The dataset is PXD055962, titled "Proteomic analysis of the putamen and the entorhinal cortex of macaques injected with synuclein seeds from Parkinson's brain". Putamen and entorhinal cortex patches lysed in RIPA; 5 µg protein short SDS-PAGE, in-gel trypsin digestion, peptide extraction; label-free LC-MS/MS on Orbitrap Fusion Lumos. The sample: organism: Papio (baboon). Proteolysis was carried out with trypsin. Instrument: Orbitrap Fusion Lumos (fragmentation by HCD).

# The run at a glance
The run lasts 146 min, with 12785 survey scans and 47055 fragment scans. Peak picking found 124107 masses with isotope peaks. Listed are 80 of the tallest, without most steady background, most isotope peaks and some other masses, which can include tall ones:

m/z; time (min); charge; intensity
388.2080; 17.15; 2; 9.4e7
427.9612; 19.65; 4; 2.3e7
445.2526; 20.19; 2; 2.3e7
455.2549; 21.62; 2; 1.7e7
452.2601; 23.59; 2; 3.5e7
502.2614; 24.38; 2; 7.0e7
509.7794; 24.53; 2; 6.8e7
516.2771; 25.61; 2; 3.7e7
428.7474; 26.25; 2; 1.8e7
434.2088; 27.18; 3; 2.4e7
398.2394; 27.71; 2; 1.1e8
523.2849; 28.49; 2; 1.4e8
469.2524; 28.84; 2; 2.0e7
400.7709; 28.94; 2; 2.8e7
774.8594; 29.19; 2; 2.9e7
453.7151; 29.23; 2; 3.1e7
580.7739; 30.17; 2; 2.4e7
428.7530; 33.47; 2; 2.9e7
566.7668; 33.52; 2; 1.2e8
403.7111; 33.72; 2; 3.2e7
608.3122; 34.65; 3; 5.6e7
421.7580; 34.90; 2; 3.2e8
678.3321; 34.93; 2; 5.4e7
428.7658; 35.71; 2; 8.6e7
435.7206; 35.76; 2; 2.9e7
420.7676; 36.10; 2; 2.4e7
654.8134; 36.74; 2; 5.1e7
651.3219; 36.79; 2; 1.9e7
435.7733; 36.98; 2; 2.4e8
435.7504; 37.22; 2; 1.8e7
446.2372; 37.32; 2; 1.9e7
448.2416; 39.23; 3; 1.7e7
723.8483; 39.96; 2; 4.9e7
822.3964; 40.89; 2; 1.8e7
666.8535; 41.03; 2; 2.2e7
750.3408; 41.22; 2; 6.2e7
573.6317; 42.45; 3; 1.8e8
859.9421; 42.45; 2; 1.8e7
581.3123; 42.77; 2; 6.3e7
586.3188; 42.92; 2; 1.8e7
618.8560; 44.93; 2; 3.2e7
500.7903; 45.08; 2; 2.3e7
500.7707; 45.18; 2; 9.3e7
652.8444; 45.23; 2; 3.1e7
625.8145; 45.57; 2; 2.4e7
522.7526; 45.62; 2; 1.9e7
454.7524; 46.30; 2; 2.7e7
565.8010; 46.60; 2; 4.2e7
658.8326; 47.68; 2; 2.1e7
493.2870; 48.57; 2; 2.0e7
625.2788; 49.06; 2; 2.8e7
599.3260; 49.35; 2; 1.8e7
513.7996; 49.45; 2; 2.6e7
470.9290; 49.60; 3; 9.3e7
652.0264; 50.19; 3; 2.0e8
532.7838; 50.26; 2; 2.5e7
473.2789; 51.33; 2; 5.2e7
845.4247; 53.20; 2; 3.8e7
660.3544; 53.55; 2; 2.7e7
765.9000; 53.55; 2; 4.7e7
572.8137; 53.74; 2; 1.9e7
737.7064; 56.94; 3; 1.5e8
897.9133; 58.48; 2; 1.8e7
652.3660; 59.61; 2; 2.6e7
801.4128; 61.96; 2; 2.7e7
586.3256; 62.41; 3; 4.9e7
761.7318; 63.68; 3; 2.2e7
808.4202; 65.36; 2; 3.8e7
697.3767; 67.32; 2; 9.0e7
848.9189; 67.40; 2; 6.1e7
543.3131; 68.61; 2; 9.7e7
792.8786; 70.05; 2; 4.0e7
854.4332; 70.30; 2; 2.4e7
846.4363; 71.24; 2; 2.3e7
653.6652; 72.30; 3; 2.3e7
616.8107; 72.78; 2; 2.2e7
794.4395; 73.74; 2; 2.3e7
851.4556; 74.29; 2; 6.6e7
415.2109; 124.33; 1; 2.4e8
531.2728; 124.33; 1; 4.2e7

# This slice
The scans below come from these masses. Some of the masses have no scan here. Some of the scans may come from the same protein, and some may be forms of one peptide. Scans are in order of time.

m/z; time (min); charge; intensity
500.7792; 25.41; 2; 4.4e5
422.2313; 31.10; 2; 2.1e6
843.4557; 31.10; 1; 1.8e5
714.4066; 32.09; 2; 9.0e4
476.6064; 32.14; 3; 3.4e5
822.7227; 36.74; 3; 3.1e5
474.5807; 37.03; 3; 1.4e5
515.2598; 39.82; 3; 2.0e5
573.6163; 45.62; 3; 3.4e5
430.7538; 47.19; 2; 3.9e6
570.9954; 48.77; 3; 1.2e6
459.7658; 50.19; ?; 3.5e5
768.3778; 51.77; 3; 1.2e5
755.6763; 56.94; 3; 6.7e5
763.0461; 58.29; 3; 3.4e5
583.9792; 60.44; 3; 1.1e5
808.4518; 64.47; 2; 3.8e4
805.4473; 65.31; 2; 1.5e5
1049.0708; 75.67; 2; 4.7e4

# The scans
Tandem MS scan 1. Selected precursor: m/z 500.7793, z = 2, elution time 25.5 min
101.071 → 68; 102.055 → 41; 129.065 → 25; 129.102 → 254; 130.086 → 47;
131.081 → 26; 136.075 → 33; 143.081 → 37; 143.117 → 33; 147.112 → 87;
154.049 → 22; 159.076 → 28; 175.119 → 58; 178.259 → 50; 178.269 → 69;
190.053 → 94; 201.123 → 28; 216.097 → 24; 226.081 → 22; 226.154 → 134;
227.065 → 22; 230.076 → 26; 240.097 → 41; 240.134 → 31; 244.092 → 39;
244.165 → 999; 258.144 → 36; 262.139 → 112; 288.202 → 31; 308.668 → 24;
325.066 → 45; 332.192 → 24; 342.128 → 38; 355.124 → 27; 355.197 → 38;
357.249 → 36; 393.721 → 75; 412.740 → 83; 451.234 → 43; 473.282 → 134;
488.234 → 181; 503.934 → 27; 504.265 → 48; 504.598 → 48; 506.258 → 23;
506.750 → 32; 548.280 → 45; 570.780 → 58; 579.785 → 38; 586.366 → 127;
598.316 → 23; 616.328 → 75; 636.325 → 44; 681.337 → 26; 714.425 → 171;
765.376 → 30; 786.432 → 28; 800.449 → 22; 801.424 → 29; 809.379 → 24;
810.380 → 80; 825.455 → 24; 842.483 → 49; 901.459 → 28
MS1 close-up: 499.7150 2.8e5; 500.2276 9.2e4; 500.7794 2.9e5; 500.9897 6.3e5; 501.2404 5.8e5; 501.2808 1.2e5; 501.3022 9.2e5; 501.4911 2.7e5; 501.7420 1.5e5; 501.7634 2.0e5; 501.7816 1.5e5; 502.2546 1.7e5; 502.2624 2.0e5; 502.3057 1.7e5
Candidates, best first:
1. ASQQINALR 0.90
Protein: Kinesin-like protein KIF21A (KIF21A, A0A2I3N9H1, Papio anubis)
Peak annotations:
175.119 → y1
288.202 → y2
473.282 → y4
586.366 → y5
714.425 → y6
842.483 → y7
159.076 → b2
825.455 → y7-NH3
131.081 → a2
101.071 → immonium Q
Likely also present: NDEDQKIEQDGIKPEDK/4 at m/z 500.99, with y1 147.112, b2 230.076, y2 262.139, y4 488.234, y5 616.328, y7 786.432, y8 901.459

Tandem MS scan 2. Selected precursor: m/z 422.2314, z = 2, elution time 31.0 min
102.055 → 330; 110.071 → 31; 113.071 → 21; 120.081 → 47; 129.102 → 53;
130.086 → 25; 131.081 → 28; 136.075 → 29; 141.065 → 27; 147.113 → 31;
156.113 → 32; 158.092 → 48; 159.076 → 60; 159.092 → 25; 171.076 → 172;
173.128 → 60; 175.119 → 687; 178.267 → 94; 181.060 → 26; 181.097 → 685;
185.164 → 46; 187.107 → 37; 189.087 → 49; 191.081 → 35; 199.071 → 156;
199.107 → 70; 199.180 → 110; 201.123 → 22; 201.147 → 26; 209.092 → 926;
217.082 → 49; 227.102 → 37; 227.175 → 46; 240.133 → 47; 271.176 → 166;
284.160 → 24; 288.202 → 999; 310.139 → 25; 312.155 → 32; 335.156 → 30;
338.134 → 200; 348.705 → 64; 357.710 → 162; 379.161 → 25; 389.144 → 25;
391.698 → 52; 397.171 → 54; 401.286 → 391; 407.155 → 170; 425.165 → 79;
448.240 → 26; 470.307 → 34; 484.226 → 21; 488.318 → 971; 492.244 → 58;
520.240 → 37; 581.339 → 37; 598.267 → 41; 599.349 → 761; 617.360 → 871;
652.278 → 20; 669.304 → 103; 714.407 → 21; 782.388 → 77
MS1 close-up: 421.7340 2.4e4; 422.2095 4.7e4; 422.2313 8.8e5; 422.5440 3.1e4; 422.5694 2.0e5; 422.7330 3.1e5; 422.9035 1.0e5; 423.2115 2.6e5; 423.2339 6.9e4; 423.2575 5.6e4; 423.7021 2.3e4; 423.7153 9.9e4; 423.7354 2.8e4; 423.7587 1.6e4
Candidates, best first:
1. EPESILR 0.98
Protein: Aspartate aminotransferase (GOT1, A0A096P648, Papio anubis)
Peak annotations:
175.119 → y1
288.202 → y2
401.286 → y3
488.318 → y4
617.360 → y5
714.407 → y6
357.710 → y6^2+
227.102 → b2
158.092 → y1-NH3
271.176 → y2-NH3
470.307 → y4-H2O
599.349 → y5-H2O
348.705 → y6-H2O^2+
209.092 → b2-H2O
338.134 → b3-H2O
425.165 → b4-H2O
102.055 → a1
199.107 → a2
173.128 → internal SI-CO
189.087 → internal ES-CO
199.071 → internal ES-H2O
199.180 → internal IL-CO
201.123 → internal SI
217.082 → internal ES
227.175 → internal IL

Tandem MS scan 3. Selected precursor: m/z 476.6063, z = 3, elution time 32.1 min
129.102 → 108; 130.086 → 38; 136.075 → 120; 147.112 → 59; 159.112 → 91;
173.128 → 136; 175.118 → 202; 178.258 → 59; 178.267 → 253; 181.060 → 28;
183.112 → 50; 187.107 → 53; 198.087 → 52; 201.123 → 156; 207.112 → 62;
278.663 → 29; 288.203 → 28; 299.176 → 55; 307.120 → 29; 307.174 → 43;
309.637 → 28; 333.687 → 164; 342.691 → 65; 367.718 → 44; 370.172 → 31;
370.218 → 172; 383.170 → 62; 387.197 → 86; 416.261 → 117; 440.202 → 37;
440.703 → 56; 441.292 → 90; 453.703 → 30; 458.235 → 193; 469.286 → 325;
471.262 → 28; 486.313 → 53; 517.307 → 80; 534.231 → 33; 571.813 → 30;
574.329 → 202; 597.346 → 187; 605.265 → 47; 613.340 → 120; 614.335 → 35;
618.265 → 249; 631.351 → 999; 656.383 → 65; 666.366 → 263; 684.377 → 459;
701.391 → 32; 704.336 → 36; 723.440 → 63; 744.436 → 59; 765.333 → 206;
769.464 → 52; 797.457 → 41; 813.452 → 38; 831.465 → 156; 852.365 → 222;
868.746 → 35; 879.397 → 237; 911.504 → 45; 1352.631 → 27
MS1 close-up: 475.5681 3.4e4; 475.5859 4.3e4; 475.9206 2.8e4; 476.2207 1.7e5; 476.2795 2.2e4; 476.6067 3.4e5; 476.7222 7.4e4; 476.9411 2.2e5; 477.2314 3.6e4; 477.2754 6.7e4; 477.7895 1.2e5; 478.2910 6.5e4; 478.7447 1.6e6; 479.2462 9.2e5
Candidates, best first:
1. RVGGVQSLGGTGALR 0.99
Protein: Aspartate aminotransferase (GOT1, A0A096P648, Papio anubis)
Peak annotations:
175.118 → y1
288.203 → y2
416.261 → y4
517.307 → y5
574.329 → y6
631.351 → y7
744.436 → y8
831.465 → y9
370.218 → b4
469.286 → b5
597.346 → b6
299.176 → b6^2+
684.377 → b7
342.691 → b7^2+
797.457 → b8
911.504 → b10
278.663 → y6-H2O^2+
613.340 → y7-H2O
307.174 → y7-H2O^2+
813.452 → y9-H2O
471.262 → y10-H2O^2+
666.366 → b7-H2O
333.687 → b7-H2O^2+
441.292 → a5
656.383 → a7
769.464 → a8
173.128 → internal SL-CO
183.112 → internal SL-H2O
201.123 → internal SL
Likely also present: VSFC[Carbamidomethyl]APDR/2 at m/z 476.22, with b2 187.107, y3 387.197, y4 458.235, y5 618.265, y6 765.333, y7 852.365

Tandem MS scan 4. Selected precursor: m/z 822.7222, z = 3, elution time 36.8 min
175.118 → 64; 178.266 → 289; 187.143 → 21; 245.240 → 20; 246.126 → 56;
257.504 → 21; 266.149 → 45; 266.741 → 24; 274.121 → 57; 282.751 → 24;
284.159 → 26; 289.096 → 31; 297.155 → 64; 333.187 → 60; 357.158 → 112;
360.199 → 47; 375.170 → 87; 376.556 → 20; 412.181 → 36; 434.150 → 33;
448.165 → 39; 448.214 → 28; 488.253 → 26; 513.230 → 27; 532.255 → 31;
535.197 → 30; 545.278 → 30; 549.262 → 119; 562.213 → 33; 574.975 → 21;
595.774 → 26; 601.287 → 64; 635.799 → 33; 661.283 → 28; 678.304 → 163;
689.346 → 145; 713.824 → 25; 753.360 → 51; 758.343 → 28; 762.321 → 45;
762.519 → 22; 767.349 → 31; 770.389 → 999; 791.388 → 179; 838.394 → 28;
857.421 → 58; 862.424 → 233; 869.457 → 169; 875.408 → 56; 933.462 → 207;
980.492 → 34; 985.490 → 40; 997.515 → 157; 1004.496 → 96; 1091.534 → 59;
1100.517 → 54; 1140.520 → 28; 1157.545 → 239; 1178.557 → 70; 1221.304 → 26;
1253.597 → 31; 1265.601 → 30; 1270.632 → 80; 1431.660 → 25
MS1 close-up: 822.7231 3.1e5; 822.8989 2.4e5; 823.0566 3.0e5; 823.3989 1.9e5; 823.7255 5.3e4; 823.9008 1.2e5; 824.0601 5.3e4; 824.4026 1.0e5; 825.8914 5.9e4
Candidates, best first:
1. KLSSSDAPAQDTSSSAAALETDASR 0.99
Protein: Kinesin-like protein KIF21A (KIF21A, A0A2I3N9H1, Papio anubis)
Peak annotations:
175.118 → y1
333.187 → y3
448.214 → y4
549.262 → y5
678.304 → y6
791.388 → y7
862.424 → y8
933.462 → y9
1004.496 → y10
1091.534 → y11
1178.557 → y12
1265.601 → y13
689.346 → b7
985.490 → b10
1100.517 → b11
601.287 → b12^2+
767.349 → b16^2+
838.394 → b18^2+
661.283 → y6-NH3
635.799 → b13-H2O^2+
758.343 → b16-H2O^2+
297.155 → internal PAQ
412.181 → internal PAQD
513.230 → internal PAQDT

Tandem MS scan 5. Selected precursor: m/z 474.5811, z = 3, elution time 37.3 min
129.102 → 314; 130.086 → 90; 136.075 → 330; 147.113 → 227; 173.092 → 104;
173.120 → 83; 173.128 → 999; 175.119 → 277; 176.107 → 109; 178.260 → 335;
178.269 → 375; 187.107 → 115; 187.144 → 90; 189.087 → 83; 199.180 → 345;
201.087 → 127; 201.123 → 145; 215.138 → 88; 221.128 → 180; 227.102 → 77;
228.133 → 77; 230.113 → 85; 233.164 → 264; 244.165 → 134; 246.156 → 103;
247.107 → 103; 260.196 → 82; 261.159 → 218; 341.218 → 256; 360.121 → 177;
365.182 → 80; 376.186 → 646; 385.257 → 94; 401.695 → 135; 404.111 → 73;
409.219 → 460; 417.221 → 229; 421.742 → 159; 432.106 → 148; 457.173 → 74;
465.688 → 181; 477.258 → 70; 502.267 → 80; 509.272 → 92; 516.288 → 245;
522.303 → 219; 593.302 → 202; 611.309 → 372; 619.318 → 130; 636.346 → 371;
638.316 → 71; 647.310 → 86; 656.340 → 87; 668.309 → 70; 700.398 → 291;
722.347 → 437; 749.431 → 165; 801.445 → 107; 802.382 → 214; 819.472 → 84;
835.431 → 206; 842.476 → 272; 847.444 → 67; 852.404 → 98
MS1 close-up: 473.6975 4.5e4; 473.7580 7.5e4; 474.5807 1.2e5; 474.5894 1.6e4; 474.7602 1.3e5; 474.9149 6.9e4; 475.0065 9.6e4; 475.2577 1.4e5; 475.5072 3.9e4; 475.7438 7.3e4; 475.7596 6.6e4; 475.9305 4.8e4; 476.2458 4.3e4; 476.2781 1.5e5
Candidates, best first:
1. SLYSEPFKEPPK 0.90
Protein: Microtubule associated protein 6 (MAP6, A0A8I5NZJ8, Papio anubis)
Peak annotations:
147.113 → y1
244.165 → y2
341.218 → y3
842.476 → y7
421.742 → y7^2+
611.309 → y10^2+
201.123 → b2
638.316 → b11^2+
129.102 → y1-H2O
130.086 → y1-NH3
477.258 → y8-H2O^2+
173.128 → a2
502.267 → internal EPFK
136.075 → immonium Y

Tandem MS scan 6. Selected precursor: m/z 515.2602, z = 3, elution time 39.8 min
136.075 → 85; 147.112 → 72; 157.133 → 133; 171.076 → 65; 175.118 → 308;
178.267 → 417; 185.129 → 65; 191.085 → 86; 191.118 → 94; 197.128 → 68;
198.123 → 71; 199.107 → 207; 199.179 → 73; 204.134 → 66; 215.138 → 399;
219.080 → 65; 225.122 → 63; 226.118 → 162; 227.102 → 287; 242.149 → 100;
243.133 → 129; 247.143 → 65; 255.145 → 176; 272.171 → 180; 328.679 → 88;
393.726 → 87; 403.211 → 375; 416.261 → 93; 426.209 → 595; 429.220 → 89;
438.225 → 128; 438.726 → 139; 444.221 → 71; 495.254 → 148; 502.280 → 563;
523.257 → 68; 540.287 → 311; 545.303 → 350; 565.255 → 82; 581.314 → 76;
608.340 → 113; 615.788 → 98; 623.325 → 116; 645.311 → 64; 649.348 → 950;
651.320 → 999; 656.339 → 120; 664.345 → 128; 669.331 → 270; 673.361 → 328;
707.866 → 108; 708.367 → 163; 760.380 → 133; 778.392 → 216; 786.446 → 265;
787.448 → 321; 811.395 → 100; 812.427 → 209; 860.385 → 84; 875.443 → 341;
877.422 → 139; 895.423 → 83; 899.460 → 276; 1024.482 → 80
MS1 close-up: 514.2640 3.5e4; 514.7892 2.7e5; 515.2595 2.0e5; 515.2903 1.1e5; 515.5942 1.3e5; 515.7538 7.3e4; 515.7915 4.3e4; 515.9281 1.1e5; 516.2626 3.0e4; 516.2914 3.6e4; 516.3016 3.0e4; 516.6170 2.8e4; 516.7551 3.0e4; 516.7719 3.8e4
Candidates, best first:
1. ESARPQPEFVMPR 0.99
Protein: ATCAY kinesin light chain interacting caytaxin (ATCAY, A0A0A0MWS6, Papio anubis)
Peak annotations:
175.118 → y1
272.171 → y2
403.211 → y3
502.280 → y4
649.348 → y5
778.392 → y6
875.443 → y7
438.225 → y7^2+
664.345 → y11^2+
707.866 → y12^2+
444.221 → b4
669.331 → b6
895.423 → b8
255.145 → y2-NH3
243.133 → y4-NH3^2+
760.380 → y6-H2O
429.220 → y7-H2O^2+
426.209 → b4-H2O
523.257 → b5-H2O
651.320 → b6-H2O
877.422 → b8-H2O
1024.482 → b9-H2O
198.123 → internal PQ-CO
199.107 → internal PE-CO
226.118 → internal PQ
227.102 → internal PE
247.143 → internal FV
438.726 → y7^2+ iso1
708.367 → y12^2+ iso1

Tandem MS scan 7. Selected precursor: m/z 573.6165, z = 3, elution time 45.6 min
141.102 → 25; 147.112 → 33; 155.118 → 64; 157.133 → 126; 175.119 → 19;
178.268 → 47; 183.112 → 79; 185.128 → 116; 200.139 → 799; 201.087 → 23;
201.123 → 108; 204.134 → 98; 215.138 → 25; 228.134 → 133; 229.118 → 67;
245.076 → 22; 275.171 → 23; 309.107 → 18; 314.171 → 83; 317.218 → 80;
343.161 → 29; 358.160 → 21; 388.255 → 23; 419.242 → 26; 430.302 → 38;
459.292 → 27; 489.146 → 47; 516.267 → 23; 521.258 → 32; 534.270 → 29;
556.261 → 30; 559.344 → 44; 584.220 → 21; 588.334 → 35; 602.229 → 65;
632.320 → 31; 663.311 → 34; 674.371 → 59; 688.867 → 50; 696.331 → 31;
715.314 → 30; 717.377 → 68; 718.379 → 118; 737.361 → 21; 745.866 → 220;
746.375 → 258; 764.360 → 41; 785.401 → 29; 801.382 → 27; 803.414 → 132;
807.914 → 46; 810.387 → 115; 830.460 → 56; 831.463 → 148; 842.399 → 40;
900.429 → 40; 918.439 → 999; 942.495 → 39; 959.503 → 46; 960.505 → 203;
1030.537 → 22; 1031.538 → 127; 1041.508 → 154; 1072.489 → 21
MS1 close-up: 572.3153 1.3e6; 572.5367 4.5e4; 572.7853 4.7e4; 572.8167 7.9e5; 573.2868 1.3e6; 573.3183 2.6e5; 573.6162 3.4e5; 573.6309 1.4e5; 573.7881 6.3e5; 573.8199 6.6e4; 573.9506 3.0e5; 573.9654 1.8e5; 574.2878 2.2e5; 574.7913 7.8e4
Candidates, best first:
1. VEVERDNLTEDIMR 0.90
Protein: Vimentin (VIM, A0A2I3MND3, Papio anubis)
Peak annotations:
175.119 → y1
419.242 → y3
534.270 → y4
663.311 → y5
764.360 → y6
696.331 → y11^2+
745.866 → y12^2+
810.387 → y13^2+
229.118 → b2
842.399 → b7
801.382 → y13-H2O^2+
201.123 → a2
Likely also present: LAELEEALQK/2 at m/z 572.32, with y1 147.112, b2 185.128, y2 275.171, b3 314.171, y3 388.255, y4 459.292, y5 588.334, y6 717.377, y7 830.460, y8 959.503, y9 1030.537

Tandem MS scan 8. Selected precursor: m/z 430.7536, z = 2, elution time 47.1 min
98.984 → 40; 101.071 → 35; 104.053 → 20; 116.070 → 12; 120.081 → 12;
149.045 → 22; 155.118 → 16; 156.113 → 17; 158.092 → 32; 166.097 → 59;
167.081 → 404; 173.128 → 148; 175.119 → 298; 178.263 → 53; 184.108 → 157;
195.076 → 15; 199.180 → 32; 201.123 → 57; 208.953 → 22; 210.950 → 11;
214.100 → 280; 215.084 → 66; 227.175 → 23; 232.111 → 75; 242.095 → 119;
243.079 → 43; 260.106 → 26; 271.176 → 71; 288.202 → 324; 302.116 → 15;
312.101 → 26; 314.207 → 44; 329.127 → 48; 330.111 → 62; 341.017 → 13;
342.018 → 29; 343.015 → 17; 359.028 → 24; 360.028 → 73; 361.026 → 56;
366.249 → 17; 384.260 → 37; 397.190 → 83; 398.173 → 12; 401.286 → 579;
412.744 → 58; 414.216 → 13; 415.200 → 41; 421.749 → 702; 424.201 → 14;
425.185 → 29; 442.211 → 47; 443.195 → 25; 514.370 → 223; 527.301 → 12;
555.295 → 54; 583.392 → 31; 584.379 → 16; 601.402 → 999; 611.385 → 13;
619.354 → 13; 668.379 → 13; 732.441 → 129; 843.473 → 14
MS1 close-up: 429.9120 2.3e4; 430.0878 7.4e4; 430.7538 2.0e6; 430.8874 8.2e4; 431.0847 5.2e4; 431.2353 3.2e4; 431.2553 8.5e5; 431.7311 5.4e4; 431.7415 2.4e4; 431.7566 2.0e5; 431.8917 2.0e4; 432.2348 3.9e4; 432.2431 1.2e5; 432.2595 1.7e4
Candidates, best first:
1. QMSLLLR 0.99
Protein: ATP synthase subunit alpha (ATP5F1A, A0A096MSU0, Papio anubis)
Peak annotations:
175.119 → y1
288.202 → y2
401.286 → y3
514.370 → y4
601.402 → y5
732.441 → y6
260.106 → b2
158.092 → y1-NH3
271.176 → y2-NH3
384.260 → y3-NH3
583.392 → y5-H2O
584.379 → y5-NH3
242.095 → b2-H2O
243.079 → b2-NH3
329.127 → b3-H2O
330.111 → b3-NH3
442.211 → b4-H2O
443.195 → b4-NH3
555.295 → b5-H2O
668.379 → b6-H2O
101.071 → a1
232.111 → a2
421.749 → p-H2O^2+
173.128 → internal SL-CO
199.180 → internal LL-CO
201.123 → internal SL
227.175 → internal LL
314.207 → internal SLL
104.053 → immonium M

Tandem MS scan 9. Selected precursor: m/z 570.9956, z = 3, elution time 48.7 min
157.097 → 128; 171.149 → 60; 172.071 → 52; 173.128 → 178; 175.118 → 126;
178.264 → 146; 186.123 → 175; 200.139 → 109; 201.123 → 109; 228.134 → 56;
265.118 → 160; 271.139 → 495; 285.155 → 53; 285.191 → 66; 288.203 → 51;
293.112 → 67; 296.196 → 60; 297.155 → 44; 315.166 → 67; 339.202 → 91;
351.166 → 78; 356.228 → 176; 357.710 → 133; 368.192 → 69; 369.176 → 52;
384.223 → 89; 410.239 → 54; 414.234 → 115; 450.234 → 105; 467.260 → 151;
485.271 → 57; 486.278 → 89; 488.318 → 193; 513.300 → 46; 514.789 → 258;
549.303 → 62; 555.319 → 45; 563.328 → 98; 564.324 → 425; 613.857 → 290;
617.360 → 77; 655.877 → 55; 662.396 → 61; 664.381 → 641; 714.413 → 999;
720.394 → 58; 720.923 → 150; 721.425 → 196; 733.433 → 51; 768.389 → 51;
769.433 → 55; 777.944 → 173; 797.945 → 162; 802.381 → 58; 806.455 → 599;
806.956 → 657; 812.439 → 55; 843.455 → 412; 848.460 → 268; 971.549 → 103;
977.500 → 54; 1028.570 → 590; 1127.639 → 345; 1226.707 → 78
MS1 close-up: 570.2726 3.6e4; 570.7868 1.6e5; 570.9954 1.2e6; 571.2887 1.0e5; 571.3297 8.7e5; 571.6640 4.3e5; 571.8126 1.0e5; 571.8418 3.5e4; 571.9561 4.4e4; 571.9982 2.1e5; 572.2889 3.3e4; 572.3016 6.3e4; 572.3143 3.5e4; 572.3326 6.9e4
Relative to scan 2, this peptide measures about 867.52 Da heavier. Recurring here: that scan's y1, y2, y4, y5, y6 and y6^2+.
Candidates, best first:
1. VGNLTVVGKEPESILR 0.99
Protein: Aspartate aminotransferase (GOT1, A0A096P648, Papio anubis)
Peak annotations:
175.118 → y1
288.203 → y2
488.318 → y4
617.360 → y5
714.413 → y6
357.710 → y6^2+
843.455 → y7
971.549 → y8
486.278 → y8^2+
1028.570 → y9
514.789 → y9^2+
1127.639 → y10
564.324 → y10^2+
1226.707 → y11
613.857 → y11^2+
664.381 → y12^2+
720.923 → y13^2+
777.944 → y14^2+
806.455 → y15^2+
157.097 → b2
271.139 → b3
384.223 → b4
485.271 → b5
555.319 → y10-H2O^2+
769.433 → y14-NH3^2+
797.945 → y15-NH3^2+
467.260 → b5-H2O
356.228 → a4
172.071 → internal GN
173.128 → internal TV-CO
186.123 → internal GK
200.139 → internal NL-CO
201.123 → internal TV
228.134 → internal NL
285.155 → internal GNL
285.191 → internal VGK
297.155 → internal GKE-H2O
315.166 → internal GKE
414.234 → internal VGKE
721.425 → y13^2+ iso1
806.956 → y15^2+ iso1

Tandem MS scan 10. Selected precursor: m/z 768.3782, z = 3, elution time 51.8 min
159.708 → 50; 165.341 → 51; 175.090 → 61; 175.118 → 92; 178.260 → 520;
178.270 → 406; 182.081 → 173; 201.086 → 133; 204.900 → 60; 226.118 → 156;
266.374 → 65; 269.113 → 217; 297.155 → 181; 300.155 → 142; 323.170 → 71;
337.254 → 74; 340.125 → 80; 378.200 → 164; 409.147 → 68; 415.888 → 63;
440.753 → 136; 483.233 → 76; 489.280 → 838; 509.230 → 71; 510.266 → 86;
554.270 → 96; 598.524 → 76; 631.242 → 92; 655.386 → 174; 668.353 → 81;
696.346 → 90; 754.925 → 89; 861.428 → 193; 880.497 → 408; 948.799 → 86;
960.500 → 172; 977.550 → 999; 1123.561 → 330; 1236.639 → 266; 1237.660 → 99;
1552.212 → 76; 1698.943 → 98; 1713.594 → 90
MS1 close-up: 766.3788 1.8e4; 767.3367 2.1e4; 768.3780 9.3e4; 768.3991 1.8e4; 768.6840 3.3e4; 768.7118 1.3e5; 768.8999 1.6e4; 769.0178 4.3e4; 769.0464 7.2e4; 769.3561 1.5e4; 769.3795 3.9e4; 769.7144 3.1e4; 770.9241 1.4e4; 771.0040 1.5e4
Candidates, best first:
1. AAAPQAWAGPM[Oxidation]EEPPQAQAPLR 0.90
Protein: Drebrin (DBN1, A0A096N9V5, Papio anubis)
Peak annotations:
175.118 → y1
655.386 → y6
880.497 → y8
440.753 → y8^2+
977.550 → y9
489.280 → y9^2+
510.266 → b6
696.346 → b7
668.353 → a7
226.118 → internal AGP
297.155 → internal APQ
323.170 → internal PPQ
483.233 → internal PQAW
554.270 → internal PQAWA
Likely also present: EAVLYVDSQEAALK/2 at m/z 768.40, with b2 201.086, b3 300.155, y8 861.428, y9 960.500, y10 1123.561, y11 1236.639

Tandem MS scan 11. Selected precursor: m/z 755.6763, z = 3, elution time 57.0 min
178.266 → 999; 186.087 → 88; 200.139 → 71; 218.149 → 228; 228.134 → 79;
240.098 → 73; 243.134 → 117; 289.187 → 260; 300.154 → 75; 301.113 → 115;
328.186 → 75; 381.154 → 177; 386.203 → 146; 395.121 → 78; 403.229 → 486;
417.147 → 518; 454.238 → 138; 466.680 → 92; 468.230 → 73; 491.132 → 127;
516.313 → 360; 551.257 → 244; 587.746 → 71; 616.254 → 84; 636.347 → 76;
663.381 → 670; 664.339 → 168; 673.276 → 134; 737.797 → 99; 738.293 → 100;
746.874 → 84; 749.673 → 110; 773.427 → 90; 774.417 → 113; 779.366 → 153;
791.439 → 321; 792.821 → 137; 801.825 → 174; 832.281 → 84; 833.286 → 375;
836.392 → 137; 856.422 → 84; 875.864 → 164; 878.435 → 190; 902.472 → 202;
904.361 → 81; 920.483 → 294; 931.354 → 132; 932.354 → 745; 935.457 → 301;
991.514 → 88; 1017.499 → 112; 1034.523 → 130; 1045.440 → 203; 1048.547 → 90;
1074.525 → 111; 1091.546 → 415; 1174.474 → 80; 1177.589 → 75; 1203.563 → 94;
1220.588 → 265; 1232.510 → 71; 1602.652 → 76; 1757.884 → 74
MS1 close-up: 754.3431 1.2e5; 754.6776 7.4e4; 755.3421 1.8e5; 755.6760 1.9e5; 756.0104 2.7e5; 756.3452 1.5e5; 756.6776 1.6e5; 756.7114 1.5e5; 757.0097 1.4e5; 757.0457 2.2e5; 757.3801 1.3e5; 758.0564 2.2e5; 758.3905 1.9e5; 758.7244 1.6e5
Candidates, best first: no confident match

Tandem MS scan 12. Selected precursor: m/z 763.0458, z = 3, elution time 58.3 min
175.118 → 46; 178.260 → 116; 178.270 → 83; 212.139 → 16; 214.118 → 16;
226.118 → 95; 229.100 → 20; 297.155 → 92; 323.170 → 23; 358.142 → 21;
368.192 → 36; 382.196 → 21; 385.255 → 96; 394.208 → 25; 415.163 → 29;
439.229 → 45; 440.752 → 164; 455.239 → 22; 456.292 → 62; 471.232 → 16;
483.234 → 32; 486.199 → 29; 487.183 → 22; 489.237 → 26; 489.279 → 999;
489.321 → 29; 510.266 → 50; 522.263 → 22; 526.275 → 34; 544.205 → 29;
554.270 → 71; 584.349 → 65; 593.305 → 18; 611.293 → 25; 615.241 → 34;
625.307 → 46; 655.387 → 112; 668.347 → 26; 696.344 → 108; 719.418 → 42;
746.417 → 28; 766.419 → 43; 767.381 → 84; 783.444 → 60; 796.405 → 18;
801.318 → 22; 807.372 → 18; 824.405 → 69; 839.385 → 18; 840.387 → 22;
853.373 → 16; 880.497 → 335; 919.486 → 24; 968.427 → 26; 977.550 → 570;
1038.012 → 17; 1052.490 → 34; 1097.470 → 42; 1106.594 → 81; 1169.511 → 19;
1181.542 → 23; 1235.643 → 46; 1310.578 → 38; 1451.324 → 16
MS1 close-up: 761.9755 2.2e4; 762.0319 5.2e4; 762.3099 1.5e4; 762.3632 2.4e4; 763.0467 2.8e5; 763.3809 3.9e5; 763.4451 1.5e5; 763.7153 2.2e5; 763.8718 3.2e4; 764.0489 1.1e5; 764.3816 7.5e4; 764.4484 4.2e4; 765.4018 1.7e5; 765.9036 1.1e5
Relative to scan 10, the neutral mass is about 16.00 Da lighter. The peaks in common include scan 10's b6, b7, y1, y6, y8, y8^2+, y9 and y9^2+.
Candidates, best first:
1. AAAPQAWAGPMEEPPQAQAPLR 0.99
Protein: Drebrin (DBN1, A0A096N9V5, Papio anubis)
Peak annotations:
175.118 → y1
385.255 → y3
456.292 → y4
584.349 → y5
655.387 → y6
783.444 → y7
880.497 → y8
440.752 → y8^2+
977.550 → y9
489.279 → y9^2+
1106.594 → y10
1235.643 → y11
214.118 → b3
439.229 → b5
510.266 → b6
696.344 → b7
767.381 → b8
824.405 → b9
1052.490 → b11
1181.542 → b12
1310.578 → b13
766.419 → y7-NH3
807.372 → b9-NH3
668.347 → a7
796.405 → a9
226.118 → internal PQ
229.100 → internal PM
297.155 → internal APQ
323.170 → internal PPQ
358.142 → internal PME
368.192 → internal AAPQ
394.208 → internal PPQA
415.163 → internal GPME
483.234 → internal PQAW
487.183 → internal PMEE
522.263 → internal PPQAQ
554.270 → internal PQAWA
593.305 → internal PPQAQA
611.293 → internal PQAWAG

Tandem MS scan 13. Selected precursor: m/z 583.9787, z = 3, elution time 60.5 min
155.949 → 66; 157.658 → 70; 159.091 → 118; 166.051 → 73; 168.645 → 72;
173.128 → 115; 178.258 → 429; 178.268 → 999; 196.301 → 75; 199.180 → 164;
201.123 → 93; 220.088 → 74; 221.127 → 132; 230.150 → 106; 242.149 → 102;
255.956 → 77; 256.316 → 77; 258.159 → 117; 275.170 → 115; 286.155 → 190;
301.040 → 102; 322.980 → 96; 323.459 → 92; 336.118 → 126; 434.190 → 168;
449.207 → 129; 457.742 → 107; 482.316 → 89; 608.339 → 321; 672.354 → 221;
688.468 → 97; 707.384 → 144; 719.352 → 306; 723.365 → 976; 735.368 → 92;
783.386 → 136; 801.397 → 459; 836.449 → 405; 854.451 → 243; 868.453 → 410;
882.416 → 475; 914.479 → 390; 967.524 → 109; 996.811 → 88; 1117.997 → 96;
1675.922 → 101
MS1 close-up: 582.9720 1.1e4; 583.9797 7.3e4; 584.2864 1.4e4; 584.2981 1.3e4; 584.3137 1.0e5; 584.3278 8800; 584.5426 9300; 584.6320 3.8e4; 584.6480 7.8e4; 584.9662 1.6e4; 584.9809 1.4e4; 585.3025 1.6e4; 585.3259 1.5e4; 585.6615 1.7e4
Candidates, best first:
1. ERSLARNSILDQYGK 0.60
Protein: AT-hook containing transcription factor 1 (AHCTF1, A0A8I5N0C9, Papio anubis), if the peptide is right
Peak annotations:
723.365 → y6
836.449 → y7
914.479 → b8
457.742 → b8^2+

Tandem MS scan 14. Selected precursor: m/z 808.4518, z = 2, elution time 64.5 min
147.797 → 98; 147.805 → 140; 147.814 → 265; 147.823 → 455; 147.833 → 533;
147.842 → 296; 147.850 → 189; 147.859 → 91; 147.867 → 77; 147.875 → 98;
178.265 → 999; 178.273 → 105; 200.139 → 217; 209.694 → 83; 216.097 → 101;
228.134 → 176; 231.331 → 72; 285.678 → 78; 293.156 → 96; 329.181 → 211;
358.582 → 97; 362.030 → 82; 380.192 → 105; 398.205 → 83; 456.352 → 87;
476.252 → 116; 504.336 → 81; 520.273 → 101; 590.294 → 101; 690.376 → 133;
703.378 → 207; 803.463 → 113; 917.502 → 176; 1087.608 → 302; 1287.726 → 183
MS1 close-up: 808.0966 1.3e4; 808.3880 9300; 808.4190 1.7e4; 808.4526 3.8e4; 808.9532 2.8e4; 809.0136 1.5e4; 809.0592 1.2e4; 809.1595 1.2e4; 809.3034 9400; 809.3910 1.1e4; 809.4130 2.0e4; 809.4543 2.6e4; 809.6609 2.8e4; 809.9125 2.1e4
Candidates, best first:
1. NLTSLGLNLVASGGTAK 0.90
Protein: Bifunctional purine biosynthesis protein ATIC (ATIC, A0A096NWB8, Papio anubis)
Peak annotations:
520.273 → y6
690.376 → y8
803.463 → y9
917.502 → y10
1087.608 → y12
1287.726 → y14
228.134 → b2
329.181 → b3
398.205 → b4-H2O
200.139 → a2
216.097 → internal ASG

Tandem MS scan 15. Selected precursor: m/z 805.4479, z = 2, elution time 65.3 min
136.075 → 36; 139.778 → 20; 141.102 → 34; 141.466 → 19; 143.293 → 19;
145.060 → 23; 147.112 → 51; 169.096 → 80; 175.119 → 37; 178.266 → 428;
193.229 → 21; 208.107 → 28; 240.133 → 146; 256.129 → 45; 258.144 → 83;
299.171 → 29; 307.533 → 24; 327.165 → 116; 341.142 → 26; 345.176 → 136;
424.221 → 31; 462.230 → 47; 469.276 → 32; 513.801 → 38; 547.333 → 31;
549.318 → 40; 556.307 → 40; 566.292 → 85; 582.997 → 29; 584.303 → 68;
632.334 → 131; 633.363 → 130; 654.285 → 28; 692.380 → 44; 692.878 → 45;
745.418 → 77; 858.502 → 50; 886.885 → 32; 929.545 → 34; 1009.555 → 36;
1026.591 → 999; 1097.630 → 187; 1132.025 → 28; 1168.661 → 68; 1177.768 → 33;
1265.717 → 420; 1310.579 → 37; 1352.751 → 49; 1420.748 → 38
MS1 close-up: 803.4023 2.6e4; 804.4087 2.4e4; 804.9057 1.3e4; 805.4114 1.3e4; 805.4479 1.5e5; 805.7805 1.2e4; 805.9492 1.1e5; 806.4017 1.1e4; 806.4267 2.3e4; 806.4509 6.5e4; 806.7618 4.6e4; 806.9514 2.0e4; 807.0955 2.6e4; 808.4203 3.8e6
Candidates, best first:
1. SGLSPAAPALLGLSAER 0.99
Protein: Elongation factor 1-delta (EEF1D, A0A2I3NI67, Papio anubis)
Peak annotations:
175.119 → y1
462.230 → y4
632.334 → y6
745.418 → y7
858.502 → y8
929.545 → y9
1026.591 → y10
513.801 → y10^2+
1097.630 → y11
549.318 → y11^2+
1168.661 → y12
1265.717 → y13
633.363 → y13^2+
1352.751 → y14
145.060 → b2
258.144 → b3
345.176 → b4
584.303 → b7
240.133 → b3-H2O
327.165 → b4-H2O
424.221 → b5-H2O
566.292 → b7-H2O
556.307 → a7
141.102 → internal PA-CO
169.096 → internal PA
256.129 → internal SPA

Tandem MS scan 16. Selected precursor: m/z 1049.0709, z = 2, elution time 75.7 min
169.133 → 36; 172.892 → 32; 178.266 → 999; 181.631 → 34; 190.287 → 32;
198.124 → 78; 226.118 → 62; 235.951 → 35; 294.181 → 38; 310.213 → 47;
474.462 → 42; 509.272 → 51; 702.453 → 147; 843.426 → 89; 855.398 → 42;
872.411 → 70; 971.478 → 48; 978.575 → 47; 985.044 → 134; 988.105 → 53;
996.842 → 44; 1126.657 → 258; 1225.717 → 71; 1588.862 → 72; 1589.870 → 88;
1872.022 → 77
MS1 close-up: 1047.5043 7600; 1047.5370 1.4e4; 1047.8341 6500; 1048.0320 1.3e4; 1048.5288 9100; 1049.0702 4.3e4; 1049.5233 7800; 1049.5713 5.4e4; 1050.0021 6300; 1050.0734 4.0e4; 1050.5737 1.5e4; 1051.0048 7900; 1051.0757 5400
Candidates, best first:
1. [Carbamidomethyl]-APPSVFSEVPQAQPVLVFK 0.40
Protein: Aspartate aminotransferase (GOT1, A0A096P648, Papio anubis), if the peptide is right
Peak annotations:
294.181 → y2
702.453 → y6
1126.657 → y10
1225.717 → y11
1588.862 → y14
1872.022 → y17
985.044 → y18^2+
226.118 → b2
509.272 → b5
872.411 → b8
971.478 → b9
198.124 → a2
310.213 → internal PVL
1589.870 → y14 iso1

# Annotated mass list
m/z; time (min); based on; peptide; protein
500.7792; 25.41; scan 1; ASQQINALR; KIF21A
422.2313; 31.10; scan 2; EPESILR; GOT1
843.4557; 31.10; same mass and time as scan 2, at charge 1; EPESILR; GOT1
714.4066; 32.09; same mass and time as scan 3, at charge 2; RVGGVQSLGGTGALR; GOT1
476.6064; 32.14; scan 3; RVGGVQSLGGTGALR; GOT1
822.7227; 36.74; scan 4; KLSSSDAPAQDTSSSAAALETDASR; KIF21A
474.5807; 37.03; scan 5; SLYSEPFKEPPK; MAP6
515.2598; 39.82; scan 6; ESARPQPEFVMPR; ATCAY
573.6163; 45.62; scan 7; VEVERDNLTEDIMR; VIM
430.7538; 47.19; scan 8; QMSLLLR; ATP5F1A
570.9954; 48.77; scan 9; VGNLTVVGKEPESILR; GOT1
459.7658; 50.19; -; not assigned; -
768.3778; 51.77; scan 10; AAAPQAWAGPM[Oxidation]EEPPQAQAPLR; DBN1
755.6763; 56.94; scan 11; not assigned; -
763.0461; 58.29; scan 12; AAAPQAWAGPMEEPPQAQAPLR; DBN1
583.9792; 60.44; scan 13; ERSLARNSILDQYGK (uncertain); AHCTF1, if the peptide is right
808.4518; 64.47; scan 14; NLTSLGLNLVASGGTAK; ATIC
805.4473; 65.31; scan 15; SGLSPAAPALLGLSAER; EEF1D
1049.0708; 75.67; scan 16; [Carbamidomethyl]-APPSVFSEVPQAQPVLVFK (only a guess); GOT1, if the peptide is right

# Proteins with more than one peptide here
- Scans 1 and 4: 2 peptides of Kinesin-like protein KIF21A (KIF21A, A0A2I3N9H1, Papio anubis). These scans cover residues 382-390 and 851-875 of its 1675 residues.
- Scans 2, 3 and 9: 3 peptides of Aspartate aminotransferase (GOT1, A0A096P648, Papio anubis). These scans cover residues 100-114 and 268-283 of its 413 residues. Scan 16 may belong here too.